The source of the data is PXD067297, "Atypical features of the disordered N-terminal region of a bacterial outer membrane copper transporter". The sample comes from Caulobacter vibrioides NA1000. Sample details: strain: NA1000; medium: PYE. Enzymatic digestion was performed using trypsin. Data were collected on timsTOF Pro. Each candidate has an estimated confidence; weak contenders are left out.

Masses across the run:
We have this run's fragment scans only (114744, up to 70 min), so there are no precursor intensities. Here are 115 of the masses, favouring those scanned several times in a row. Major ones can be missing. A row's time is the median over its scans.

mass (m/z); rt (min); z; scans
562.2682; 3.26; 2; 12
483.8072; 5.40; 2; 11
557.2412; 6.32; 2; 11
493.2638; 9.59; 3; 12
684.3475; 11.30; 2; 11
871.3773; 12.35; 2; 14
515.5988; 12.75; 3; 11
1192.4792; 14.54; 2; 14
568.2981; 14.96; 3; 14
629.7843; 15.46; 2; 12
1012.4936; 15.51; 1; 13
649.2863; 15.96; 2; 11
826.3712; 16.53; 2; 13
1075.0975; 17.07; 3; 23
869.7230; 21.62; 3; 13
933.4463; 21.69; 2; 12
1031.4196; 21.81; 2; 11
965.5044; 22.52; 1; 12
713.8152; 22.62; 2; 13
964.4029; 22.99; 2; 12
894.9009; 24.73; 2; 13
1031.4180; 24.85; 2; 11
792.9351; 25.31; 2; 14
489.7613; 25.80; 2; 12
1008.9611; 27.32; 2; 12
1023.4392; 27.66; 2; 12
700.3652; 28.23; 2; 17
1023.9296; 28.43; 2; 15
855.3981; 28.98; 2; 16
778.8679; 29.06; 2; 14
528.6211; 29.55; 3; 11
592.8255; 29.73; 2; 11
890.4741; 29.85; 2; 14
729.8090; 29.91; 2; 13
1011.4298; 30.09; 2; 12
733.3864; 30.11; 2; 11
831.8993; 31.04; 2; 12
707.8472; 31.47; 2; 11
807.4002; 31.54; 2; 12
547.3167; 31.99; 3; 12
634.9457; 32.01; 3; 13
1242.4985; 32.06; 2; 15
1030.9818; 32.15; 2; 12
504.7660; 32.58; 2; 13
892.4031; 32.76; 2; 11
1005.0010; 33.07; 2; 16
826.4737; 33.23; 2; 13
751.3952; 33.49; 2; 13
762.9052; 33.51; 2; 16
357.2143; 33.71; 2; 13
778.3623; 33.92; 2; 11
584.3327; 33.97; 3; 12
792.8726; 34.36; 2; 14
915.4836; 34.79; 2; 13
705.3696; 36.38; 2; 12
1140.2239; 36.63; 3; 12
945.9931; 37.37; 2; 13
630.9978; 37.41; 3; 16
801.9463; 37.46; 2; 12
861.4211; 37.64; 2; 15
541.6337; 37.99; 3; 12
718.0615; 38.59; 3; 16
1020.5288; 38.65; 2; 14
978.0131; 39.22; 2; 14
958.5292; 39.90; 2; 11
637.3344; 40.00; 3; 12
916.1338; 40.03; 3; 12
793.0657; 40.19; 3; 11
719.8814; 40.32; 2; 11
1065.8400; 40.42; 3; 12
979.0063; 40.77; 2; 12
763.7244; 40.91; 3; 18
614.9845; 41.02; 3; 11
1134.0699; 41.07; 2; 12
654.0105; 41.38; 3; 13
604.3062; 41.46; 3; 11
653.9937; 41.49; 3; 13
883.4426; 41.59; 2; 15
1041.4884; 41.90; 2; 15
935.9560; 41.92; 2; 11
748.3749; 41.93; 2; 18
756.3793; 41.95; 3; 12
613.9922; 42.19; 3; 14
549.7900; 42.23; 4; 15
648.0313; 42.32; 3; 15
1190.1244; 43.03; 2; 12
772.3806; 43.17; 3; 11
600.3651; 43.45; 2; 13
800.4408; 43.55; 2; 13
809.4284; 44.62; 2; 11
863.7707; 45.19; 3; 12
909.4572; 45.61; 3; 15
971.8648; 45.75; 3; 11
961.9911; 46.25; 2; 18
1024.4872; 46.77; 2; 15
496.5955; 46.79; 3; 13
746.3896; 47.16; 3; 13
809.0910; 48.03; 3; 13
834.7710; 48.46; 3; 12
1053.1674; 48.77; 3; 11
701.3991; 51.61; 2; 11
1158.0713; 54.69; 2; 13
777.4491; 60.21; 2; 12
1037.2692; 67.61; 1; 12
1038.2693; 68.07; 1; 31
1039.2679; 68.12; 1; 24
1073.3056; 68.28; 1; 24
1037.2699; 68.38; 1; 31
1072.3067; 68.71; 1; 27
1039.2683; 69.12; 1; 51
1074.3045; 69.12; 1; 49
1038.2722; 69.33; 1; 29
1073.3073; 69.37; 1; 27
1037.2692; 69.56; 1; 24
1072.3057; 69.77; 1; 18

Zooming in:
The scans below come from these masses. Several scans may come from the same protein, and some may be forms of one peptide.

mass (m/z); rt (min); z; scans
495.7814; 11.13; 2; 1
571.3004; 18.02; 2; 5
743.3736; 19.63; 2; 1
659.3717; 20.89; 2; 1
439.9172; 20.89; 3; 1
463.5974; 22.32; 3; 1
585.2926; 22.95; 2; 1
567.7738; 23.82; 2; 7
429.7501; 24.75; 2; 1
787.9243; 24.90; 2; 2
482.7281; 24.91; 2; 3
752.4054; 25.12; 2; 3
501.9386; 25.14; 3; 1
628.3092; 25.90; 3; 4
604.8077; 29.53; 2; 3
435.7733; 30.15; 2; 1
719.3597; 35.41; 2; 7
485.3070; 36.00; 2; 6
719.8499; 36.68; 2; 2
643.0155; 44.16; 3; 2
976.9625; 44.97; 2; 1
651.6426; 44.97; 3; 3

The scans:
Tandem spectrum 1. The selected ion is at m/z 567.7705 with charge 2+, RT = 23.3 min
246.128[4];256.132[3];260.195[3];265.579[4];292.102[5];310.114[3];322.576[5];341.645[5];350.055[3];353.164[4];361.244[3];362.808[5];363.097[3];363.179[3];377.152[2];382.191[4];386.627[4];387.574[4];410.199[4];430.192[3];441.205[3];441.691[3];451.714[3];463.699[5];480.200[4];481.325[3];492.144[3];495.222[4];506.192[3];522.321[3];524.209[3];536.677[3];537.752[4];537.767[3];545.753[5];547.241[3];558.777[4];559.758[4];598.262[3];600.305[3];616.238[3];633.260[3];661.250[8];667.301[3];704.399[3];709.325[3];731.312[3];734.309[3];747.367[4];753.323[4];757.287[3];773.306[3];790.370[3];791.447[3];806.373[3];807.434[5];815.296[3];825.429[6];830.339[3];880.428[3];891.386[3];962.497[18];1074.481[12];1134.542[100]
Possible peptides:
1. GDHVDLDTLK, carrying a sodium ion in place of a proton (+21.982 Da) at an undetermined site (highly likely, 90%)
Fragment matches: 260.195 is y2, 292.102 is b3-H2O, 310.114 is b3, 361.244 is y3, 506.192 is b5-H2O, 524.209 is b5, 825.429 is y7, 962.497 is y8, 1134.542 is parent

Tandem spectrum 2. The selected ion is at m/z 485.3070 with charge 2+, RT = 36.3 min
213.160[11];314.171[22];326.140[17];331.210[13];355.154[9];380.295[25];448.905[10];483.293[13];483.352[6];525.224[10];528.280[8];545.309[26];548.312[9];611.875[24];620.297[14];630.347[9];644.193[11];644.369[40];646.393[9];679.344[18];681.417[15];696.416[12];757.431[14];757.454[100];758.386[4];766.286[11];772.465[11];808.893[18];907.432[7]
Possible peptides:
1. VLIVVDGVR (almost certain, 99%)
Fragment matches: 213.160 is b2, 314.171 is y6-NH3++, 331.210 is y3, 528.280 is y5-NH3, 545.309 is y5, 644.369 is y6, 696.416 is b7, 757.454 is y7

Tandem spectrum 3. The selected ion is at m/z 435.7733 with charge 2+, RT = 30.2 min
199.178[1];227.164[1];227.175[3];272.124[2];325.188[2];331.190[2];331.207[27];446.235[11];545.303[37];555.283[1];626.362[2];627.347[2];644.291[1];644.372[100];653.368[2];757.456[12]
Against scan 2, this peptide measures about 99.07 Da lighter. The peaks in common include that scan's y3, y5, y6 and y7.
Possible peptides:
1. LIVVDGVR (almost certain, 99%)
Fragment matches: 199.178 is a2, 227.175 is b2, 272.124 is int(VDG), 331.207 is y3, 446.235 is y4, 545.303 is y5, 626.362 is y6-H2O, 627.347 is y6-NH3, 644.372 is y6, 757.456 is y7

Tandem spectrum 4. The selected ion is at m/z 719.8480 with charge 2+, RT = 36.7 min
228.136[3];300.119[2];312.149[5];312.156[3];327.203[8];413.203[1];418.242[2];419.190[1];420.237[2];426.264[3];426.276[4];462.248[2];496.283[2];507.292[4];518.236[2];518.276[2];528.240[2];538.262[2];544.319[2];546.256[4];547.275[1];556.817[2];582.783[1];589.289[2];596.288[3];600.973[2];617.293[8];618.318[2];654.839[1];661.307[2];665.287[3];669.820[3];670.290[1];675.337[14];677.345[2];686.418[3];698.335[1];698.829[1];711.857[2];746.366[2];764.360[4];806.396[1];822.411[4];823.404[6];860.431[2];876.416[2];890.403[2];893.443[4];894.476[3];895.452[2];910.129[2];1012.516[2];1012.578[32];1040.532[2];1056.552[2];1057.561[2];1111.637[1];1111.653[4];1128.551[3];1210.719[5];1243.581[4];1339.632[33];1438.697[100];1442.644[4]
Possible peptides:
1. VPDSFAFGAQ(deam)SVGR (almost certain, 98%)
Fragment matches: 300.119 is int(PDS), 312.156 is b3, 418.242 is y4, 528.240 is b5-H2O, 546.256 is b5, 547.275 is y5, 617.293 is b6, 618.318 is y6, 661.307 is y13-H2O++, 675.337 is y7, 764.360 is b7, 822.411 is y8, 876.416 is y9-NH3, 893.443 is y9, 1040.532 is y10, 1339.632 is y13, 1438.697 is parent

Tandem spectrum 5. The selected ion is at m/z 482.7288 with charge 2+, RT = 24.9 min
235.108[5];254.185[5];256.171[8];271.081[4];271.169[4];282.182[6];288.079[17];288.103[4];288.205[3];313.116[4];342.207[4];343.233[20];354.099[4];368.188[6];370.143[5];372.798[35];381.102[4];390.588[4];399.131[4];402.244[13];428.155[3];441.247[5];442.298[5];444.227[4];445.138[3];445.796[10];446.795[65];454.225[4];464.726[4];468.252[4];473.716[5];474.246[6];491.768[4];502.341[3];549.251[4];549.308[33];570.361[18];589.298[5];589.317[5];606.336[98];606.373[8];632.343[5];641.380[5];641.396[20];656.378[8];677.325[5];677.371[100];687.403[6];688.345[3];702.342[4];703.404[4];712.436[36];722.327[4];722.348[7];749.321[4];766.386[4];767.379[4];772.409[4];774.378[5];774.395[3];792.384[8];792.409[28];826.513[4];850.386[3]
Possible peptides:
1. DGN(deam)AGFNIR (almost certain, 99%)
Fragment matches: 288.079 is b3, 288.205 is y2, 402.244 is y3, 473.716 is parent-H2O++, 549.308 is y4, 589.317 is y5-NH3, 606.336 is y5, 677.371 is y6, 792.409 is y7

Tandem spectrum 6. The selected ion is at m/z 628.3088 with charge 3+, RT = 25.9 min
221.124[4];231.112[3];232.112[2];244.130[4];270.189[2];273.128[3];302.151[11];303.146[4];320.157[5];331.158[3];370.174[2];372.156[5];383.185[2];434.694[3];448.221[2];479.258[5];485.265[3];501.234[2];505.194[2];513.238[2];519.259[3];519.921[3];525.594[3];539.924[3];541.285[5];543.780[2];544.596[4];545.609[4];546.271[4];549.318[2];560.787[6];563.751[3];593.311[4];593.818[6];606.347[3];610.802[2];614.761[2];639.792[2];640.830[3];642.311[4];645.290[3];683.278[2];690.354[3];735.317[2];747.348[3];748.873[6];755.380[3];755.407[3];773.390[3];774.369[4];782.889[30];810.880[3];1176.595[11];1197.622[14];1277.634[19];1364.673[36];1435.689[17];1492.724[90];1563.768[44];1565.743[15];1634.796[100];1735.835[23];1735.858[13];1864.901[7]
Possible peptides:
1. FTAAGASTGRDGNAGFNIR (almost certain, 99%)
Fragment matches: 231.112 is b2-H2O, 244.130 is int(TAA), 302.151 is b3-H2O, 320.157 is b3, 448.221 is b5, 519.259 is b6, 545.609 is y17+++, 549.318 is y4, 606.347 is y5, 773.390 is y16-H2O++, 1176.595 is y11, 1277.634 is y12, 1364.673 is y13, 1435.689 is y14, 1492.724 is y15, 1563.768 is y16, 1634.796 is y17, 1735.858 is y18

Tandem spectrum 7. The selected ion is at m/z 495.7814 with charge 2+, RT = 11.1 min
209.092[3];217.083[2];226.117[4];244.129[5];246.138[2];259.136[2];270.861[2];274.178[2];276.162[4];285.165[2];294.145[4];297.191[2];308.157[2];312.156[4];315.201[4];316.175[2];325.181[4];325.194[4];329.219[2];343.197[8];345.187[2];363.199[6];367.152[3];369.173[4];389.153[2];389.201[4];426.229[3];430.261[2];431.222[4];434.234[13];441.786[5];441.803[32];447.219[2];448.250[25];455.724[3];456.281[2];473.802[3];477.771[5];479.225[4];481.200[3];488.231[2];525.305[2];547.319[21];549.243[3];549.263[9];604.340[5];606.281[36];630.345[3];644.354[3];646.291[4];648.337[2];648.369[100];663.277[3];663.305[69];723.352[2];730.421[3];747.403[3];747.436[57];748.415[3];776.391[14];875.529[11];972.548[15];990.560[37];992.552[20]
Possible peptides:
1. DKVTVTATR (almost certain, 99%)
Fragment matches: 226.117 is b2-H2O, 244.129 is b2, 259.136 is y2-NH3, 315.201 is a3, 316.175 is y6-NH3++, 329.219 is int(KVT), 343.197 is b3, 426.229 is b4-H2O, 431.222 is y4-NH3, 448.250 is y4, 525.305 is b5-H2O, 547.319 is y5, 644.354 is b6, 648.369 is y6, 747.436 is y7, 875.529 is y8, 990.560 is parent

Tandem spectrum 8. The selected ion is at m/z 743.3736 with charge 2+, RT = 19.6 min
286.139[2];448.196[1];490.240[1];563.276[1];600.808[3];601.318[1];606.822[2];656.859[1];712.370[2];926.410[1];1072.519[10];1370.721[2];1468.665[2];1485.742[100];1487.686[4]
Possible peptides:
1. DAVKPEADAVEVDK (highly likely, 90%)
Fragment matches: 286.139 is b3, 490.240 is b10-NH3++, 563.276 is b11++, 600.808 is y11++, 1072.519 is y10, 1370.721 is y13, 1485.742 is parent

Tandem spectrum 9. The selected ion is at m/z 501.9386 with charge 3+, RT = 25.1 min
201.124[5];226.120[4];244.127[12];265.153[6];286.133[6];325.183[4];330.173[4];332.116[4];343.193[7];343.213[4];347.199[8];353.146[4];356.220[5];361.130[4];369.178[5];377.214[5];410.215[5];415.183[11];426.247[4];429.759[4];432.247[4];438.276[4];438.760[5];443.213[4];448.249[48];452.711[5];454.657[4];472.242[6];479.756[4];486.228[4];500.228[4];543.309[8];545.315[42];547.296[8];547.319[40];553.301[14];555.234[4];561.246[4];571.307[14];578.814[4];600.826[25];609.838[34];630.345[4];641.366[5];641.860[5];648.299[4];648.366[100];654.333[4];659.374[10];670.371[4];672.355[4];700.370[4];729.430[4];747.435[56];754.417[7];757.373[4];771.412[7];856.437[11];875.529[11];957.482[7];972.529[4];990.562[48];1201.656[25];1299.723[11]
Compared with scan 7, the neutral mass is about 513.25 Da heavier. Recurring here: that scan's y4, y5, y6, y7 and y8. Shifted by that mass: scan 7's b2 to 757.373 (b7 here), b3 to 856.437 (b8 here).
Possible peptides:
1. DAVEVDKVTVTATR (almost certain, 99%)
Fragment matches: 201.124 is int(VT), 244.127 is int(DK), 265.153 is y5-H2O++, 330.173 is y3-NH3, 347.199 is y3, 415.183 is b4, 429.759 is y8-NH3++, 443.213 is int(VEVD), 448.249 is y4, 472.242 is int(EVDK), 545.315 is y10++, 547.319 is y5, 600.826 is y11-H2O++, 609.838 is y11++, 648.366 is y6, 659.374 is y12++, 729.430 is y7-H2O, 747.435 is y7, 757.373 is b7, 856.437 is b8, 875.529 is y8, 957.482 is b9, 990.562 is y9, 1201.656 is y11-NH3, 1299.723 is y12-H2O

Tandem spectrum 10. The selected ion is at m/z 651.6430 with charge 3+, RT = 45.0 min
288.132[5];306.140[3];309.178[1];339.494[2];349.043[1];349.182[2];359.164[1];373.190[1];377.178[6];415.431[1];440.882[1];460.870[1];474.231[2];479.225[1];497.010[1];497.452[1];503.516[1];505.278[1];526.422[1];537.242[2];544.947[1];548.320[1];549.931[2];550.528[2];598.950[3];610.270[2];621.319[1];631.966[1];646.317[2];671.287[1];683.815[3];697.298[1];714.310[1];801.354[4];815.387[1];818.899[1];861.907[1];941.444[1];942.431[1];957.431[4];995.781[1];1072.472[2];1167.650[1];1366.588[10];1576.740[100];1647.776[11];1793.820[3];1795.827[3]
Possible peptides:
1. ASFAPLFFDGVSHDESAR (almost certain, 99%)
Fragment matches: 288.132 is b3-H2O, 306.140 is b3, 359.164 is b4-H2O, 377.178 is b4, 474.231 is b5, 479.225 is y9++, 505.278 is int(PLFF), 549.931 is y15+++, 598.950 is y16+++, 610.270 is y11++, 683.815 is y12++, 697.298 is y6-NH3, 714.310 is y6, 801.354 is y7, 815.387 is y15-H2O++, 941.444 is y17++, 957.431 is y9, 1072.472 is y10, 1366.588 is y12, 1576.740 is y14, 1647.776 is y15

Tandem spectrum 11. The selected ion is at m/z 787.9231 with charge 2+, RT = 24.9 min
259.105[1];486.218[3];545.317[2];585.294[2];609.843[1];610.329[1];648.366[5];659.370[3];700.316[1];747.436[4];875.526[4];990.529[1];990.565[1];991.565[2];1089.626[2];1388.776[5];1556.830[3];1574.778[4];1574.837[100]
Against scan 9, the neutral mass is about 71.04 Da heavier. The peaks in common include that scan's y6, y7, y8, y9, y10++, y11++ and y12++. Moved by the same mass: scan 9's b4 to 486.218 (b5 here).
Possible peptides:
1. ADAVEVDKVTVTATR (almost certain, 99%)
Fragment matches: 486.218 is b5, 545.317 is y10++, 585.294 is b6, 609.843 is y11++, 648.366 is y6, 659.370 is y12++, 700.316 is b7, 747.436 is y7, 875.526 is y8, 990.565 is y9, 1089.626 is y10, 1388.776 is y13, 1574.837 is parent

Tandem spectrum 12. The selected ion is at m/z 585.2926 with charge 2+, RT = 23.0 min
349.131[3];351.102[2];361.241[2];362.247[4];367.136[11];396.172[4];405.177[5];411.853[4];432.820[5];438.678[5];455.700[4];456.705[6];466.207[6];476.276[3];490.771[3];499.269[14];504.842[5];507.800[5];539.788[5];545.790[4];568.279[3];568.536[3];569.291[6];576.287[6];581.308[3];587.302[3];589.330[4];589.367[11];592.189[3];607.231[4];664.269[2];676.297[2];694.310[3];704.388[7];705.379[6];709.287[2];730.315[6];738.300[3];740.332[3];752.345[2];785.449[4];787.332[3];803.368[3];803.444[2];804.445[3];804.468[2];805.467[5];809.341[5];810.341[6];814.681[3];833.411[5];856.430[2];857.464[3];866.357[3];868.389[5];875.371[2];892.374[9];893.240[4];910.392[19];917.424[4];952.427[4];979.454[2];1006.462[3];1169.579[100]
Possible peptides:
1. GDH(cam)VDLDTLK (more likely than not, 75%)
Fragment matches: 349.131 is b3-H2O, 361.241 is y3, 367.136 is b3, 396.172 is b7-H2O++, 405.177 is b7++, 455.700 is b8++, 466.207 is b4, 476.276 is y4, 499.269 is y8++, 576.287 is parent-H2O++, 589.367 is y5, 676.297 is b6-H2O, 694.310 is b6, 704.388 is y6, 785.449 is y7-H2O, 803.444 is y7, 809.341 is b7, 892.374 is b8-H2O, 910.392 is b8, 1169.579 is parent

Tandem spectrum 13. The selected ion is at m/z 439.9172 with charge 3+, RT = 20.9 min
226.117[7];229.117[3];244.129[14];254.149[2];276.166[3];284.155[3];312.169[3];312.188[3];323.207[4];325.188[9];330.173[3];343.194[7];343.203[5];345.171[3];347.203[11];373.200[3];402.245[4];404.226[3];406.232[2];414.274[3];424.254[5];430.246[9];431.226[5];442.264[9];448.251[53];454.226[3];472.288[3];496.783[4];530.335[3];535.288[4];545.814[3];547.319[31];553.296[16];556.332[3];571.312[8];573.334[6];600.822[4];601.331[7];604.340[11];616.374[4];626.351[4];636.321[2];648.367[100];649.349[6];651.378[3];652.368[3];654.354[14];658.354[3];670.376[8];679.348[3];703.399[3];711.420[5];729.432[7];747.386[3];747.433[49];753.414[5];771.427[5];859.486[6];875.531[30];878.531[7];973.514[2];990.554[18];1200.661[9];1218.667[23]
Relative to scan 9, this peptide measures about 186.06 Da lighter. The peaks in common include scan 9's y3, y4, y5, y6, y7, y8 and y9. Shifted by that mass: scan 9's b4 to 229.117 (b2 here), b7 to 571.312 (b5 here), b8 to 670.376 (b6 here), b9 to 771.427 (b7 here).
Possible peptides:
1. VEVDKVTVTATR (almost certain, 99%)
Fragment matches: 229.117 is b2, 244.129 is int(DK), 276.166 is y2, 330.173 is y3-NH3, 347.203 is y3, 431.226 is y4-NH3, 442.264 is int(VDKV), 448.251 is y4, 547.319 is y5, 553.296 is b5-H2O, 571.312 is b5, 601.331 is y11-NH3++, 648.367 is y6, 652.368 is b6-H2O, 670.376 is b6, 729.432 is y7-H2O, 747.433 is y7, 753.414 is b7-H2O, 771.427 is b7, 875.531 is y8, 990.554 is y9, 1200.661 is y11-H2O, 1218.667 is y11

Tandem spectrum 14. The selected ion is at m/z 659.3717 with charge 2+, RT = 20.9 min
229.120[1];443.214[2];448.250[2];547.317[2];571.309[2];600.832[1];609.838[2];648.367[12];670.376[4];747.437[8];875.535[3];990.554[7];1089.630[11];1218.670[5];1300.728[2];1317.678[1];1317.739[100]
Same neutral mass as scan 13, at another charge and at about the same time. The peaks in common include scan 13's b6, y4, y5, y6, y7, y8, y9 and y11.
Possible peptides:
1. VEVDKVTVTATR (almost certain, 99%)
Fragment matches: 229.120 is b2, 443.214 is b4, 448.250 is y4, 547.317 is y5, 571.309 is b5, 600.832 is y11-H2O++, 609.838 is y11++, 648.367 is y6, 670.376 is b6, 747.437 is y7, 875.535 is y8, 990.554 is y9, 1089.630 is y10, 1218.670 is y11, 1317.739 is parent

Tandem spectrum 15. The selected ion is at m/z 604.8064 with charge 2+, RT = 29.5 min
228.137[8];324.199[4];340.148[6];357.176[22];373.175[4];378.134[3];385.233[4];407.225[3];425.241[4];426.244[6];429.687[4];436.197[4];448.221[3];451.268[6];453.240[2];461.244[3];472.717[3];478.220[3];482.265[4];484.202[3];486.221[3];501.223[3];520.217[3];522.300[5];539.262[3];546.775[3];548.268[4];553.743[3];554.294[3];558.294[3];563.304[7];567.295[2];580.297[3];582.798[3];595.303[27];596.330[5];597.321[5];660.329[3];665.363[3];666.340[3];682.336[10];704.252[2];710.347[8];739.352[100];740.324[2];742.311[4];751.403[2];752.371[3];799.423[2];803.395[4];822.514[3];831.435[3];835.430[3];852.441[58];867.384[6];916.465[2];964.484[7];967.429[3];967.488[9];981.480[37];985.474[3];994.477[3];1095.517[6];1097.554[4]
Possible peptides: no peptide assigned

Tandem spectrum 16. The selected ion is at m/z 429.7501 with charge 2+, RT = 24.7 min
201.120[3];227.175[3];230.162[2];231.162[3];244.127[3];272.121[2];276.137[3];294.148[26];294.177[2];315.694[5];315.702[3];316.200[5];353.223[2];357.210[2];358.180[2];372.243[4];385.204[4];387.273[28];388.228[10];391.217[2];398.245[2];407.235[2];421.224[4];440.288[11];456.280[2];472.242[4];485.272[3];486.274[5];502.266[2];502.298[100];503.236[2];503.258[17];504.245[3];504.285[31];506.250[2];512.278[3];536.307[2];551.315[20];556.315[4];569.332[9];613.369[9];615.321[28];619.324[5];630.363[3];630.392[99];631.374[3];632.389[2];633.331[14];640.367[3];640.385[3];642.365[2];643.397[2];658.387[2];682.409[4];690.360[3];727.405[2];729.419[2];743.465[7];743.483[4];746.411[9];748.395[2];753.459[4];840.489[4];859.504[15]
Possible peptides:
1. DIKDLVR (more likely than not, 75%)
Fragment matches: 201.120 is a2, 244.127 is int(KD), 315.702 is y5++, 357.210 is b3, 372.243 is y6++, 387.273 is y3, 456.280 is int(KDLV), 472.242 is b4, 485.272 is y4-NH3, 502.298 is y4, 613.369 is y5-NH3, 630.392 is y5, 743.483 is y6
Apparently also in the isolation window: LGALMEAR, charge 2, m/z 430.74; its peaks: 486.274 is b5, 615.321 is b6, 619.324 is y5, 690.360 is y6

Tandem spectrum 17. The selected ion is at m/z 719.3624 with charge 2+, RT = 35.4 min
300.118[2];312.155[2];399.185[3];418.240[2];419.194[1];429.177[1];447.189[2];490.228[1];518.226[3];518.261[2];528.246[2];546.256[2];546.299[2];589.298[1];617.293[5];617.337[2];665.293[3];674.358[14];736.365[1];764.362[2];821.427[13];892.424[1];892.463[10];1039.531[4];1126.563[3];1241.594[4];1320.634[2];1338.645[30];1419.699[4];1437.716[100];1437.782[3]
Against scan 4, this peptide measures about 0.97 Da lighter. The peaks in common include scan 4's b3, b5, b6, b7 and y4. Shifted by that mass: that scan's y5 to 546.299, y6 to 617.337, y7 to 674.358, y8 to 821.427, y9 to 892.463.
Possible peptides:
1. VPDSFAFGAQSVGR (almost certain, 99%)
Fragment matches: 300.118 is int(PDS), 312.155 is b3, 399.185 is b4, 418.240 is y4, 447.189 is int(PDSF), 518.226 is int(PDSFA), 518.261 is a5, 528.246 is b5-H2O, 546.256 is b5, 546.299 is y5, 589.298 is a6, 617.293 is b6, 617.337 is y6, 665.293 is int(PDSFAF), 674.358 is y7, 736.365 is a7, 764.362 is b7, 821.427 is y8, 892.424 is b9, 892.463 is y9, 1039.531 is y10, 1126.563 is y11, 1241.594 is y12, 1320.634 is y13-H2O, 1338.645 is y13, 1437.716 is parent

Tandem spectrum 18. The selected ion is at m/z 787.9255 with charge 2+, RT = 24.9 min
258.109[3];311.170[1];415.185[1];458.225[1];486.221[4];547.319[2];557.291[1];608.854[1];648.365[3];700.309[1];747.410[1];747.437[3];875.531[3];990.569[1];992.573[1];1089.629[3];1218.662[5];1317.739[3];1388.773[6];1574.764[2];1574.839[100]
Same precursor as scan 11 and at about the same time. Shared peaks include that scan's b5, b7, y6, y7, y8, y9, y10 and y13.
Possible peptides:
1. ADAVEVDKVTVTATR (almost certain, 99%)
Fragment matches: 258.109 is b3, 415.185 is int(DAVE), 458.225 is a5, 486.221 is b5, 547.319 is y5, 648.365 is y6, 700.309 is b7, 747.437 is y7, 875.531 is y8, 990.569 is y9, 1089.629 is y10, 1218.662 is y11, 1317.739 is y12, 1388.773 is y13, 1574.839 is parent

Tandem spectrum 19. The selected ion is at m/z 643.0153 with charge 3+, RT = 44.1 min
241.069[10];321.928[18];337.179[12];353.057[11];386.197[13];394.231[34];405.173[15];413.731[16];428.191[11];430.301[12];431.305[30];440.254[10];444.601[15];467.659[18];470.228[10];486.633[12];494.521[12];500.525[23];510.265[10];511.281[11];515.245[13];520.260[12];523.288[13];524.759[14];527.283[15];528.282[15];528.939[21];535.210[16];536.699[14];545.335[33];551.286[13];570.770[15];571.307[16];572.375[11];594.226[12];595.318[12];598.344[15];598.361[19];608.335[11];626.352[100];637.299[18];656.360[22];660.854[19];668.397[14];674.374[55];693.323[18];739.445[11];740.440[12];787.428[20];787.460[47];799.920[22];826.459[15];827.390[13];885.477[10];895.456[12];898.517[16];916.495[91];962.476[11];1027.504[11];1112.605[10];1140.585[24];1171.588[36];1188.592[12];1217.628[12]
Possible peptides:
1. APASVTVISGQEIEDGLIK (almost certain, 99%)
Fragment matches: 394.231 is y7++, 430.301 is y4, 527.283 is b6, 545.335 is y5, 551.286 is y10++, 608.335 is b7-H2O, 626.352 is b7, 656.360 is y6-H2O, 674.374 is y6, 739.445 is b8, 787.460 is y7, 826.459 is b9, 916.495 is y8, 1140.585 is b12, 1171.588 is y11-NH3, 1188.592 is y11

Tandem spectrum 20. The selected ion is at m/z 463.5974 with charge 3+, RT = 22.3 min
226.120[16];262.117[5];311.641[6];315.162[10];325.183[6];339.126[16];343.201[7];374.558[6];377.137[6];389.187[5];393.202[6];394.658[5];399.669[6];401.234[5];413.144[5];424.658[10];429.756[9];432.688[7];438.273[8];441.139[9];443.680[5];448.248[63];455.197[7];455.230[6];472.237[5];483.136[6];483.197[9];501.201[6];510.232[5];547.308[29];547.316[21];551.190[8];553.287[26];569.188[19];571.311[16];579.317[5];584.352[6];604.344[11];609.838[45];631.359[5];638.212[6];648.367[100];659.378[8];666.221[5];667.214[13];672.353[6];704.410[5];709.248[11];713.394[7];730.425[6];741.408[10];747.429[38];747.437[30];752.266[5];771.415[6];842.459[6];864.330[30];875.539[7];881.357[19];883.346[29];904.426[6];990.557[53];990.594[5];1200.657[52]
Against scan 13, the neutral mass is about 71.04 Da heavier. Shared peaks include scan 13's y4, y5, y6, y7, y8 and y9. Moved by the same mass: scan 13's b6 to 741.408 (b7 here), b7 to 842.459 (b8 here).
Possible peptides:
1. AVEVDKVTVTATR (almost certain, 99%)
Fragment matches: 429.756 is y8-NH3++, 438.273 is y8++, 448.248 is y4, 472.237 is int(EVDK), 547.316 is y5, 609.838 is y11++, 648.367 is y6, 659.378 is y12++, 741.408 is b7, 747.437 is y7, 842.459 is b8, 875.539 is y8, 990.557 is y9, 1200.657 is y11-H2O

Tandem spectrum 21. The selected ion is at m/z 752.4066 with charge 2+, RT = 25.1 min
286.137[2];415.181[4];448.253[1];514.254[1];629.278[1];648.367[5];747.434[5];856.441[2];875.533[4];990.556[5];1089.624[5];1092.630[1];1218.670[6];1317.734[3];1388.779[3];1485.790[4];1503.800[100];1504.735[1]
The same neutral mass as scan 9, in a different charge state and at about the same time. Recurring here: that scan's b4, b8, y4, y6, y7, y8 and y9.
Possible peptides:
1. DAVEVDKVTVTATR (almost certain, 99%)
Fragment matches: 286.137 is b3, 415.181 is b4, 448.253 is y4, 514.254 is b5, 629.278 is b6, 648.367 is y6, 747.434 is y7, 856.441 is b8, 875.533 is y8, 990.556 is y9, 1089.624 is y10, 1218.670 is y11, 1317.734 is y12, 1388.779 is y13, 1503.800 is parent

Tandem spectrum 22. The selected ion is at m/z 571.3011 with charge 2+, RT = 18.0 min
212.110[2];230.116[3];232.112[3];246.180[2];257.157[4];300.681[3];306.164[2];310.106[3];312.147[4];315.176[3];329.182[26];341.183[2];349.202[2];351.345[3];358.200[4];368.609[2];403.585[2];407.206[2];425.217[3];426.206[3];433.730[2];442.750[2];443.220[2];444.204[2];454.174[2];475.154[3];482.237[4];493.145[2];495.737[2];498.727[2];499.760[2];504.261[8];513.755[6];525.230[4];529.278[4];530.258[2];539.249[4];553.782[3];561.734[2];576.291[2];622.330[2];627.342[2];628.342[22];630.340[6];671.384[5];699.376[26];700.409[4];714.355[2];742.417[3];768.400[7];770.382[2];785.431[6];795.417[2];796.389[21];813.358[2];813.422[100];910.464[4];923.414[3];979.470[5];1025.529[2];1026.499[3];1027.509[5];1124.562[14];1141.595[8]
Possible peptides: no confident match

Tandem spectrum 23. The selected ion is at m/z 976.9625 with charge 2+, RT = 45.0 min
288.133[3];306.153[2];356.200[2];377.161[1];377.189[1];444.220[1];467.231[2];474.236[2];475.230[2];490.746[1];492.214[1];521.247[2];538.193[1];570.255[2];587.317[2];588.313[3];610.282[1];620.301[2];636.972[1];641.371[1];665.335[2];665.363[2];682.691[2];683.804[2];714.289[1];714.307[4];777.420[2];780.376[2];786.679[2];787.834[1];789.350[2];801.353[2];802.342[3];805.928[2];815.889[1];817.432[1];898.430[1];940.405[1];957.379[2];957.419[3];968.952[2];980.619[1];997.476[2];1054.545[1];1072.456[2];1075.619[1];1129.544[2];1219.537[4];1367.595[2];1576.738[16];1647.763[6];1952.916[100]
The same neutral mass as scan 10, at another charge and at about the same time. Recurring here: that scan's y6, y7, y9, y10, y11++, y12++, y14 and y15.
Possible peptides:
1. ASFAPLFFDGVSHDESAR (almost certain, 99%)
Fragment matches: 288.133 is b3-H2O, 377.189 is b4, 444.220 is y4-H2O, 474.236 is b5, 587.317 is b6, 610.282 is y11++, 683.804 is y12++, 714.307 is y6, 801.353 is y7, 815.889 is y15-NH3++, 940.405 is y9-NH3, 957.419 is y9, 1072.456 is y10, 1219.537 is y11, 1576.738 is y14, 1647.763 is y15, 1952.916 is parent

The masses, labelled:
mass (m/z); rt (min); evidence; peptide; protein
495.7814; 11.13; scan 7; DKVTVTATR; hutA
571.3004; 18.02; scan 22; not assigned; -
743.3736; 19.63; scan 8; DAVKPEADAVEVDK; hutA
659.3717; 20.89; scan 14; VEVDKVTVTATR; hutA
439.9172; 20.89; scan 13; VEVDKVTVTATR; hutA
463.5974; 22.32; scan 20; AVEVDKVTVTATR; hutA
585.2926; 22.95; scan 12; GDH(cam)VDLDTLK (uncertain); hutA, if the peptide is right
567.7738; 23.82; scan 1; GDHVDLDTLK and a sodium ion in place of a proton (+21.982 Da), position not fixed by the fragments; hutA
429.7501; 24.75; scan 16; DIKDLVR (uncertain); hutA, if the peptide is right
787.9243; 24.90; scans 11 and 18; ADAVEVDKVTVTATR; hutA
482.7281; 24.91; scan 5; DGN(deam)AGFNIR; hutA
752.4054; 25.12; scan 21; DAVEVDKVTVTATR; hutA
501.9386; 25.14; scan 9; DAVEVDKVTVTATR; hutA
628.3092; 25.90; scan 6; FTAAGASTGRDGNAGFNIR; hutA
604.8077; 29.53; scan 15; not assigned; -
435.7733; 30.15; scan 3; LIVVDGVR; hutA
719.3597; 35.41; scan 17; VPDSFAFGAQSVGR; hutA
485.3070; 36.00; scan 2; VLIVVDGVR; hutA
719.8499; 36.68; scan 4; VPDSFAFGAQ(deam)SVGR; hutA
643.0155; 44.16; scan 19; APASVTVISGQEIEDGLIK; hutA
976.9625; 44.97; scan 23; ASFAPLFFDGVSHDESAR; pgl
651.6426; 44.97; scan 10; ASFAPLFFDGVSHDESAR; pgl

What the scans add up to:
- Scans 1, 2, 3, 4, 5, 6, 7, 8, 9, 11, 13, 14, 17, 18, 19, 20 and 21: 13 peptides of TonB-dependent outer membrane channel HutA (hutA, A0A0H3CA06). These scans cover residues 25-45, 53-71, 92-110 and 117-149 of its 733 residues. Scans 12 and 16 may belong here too.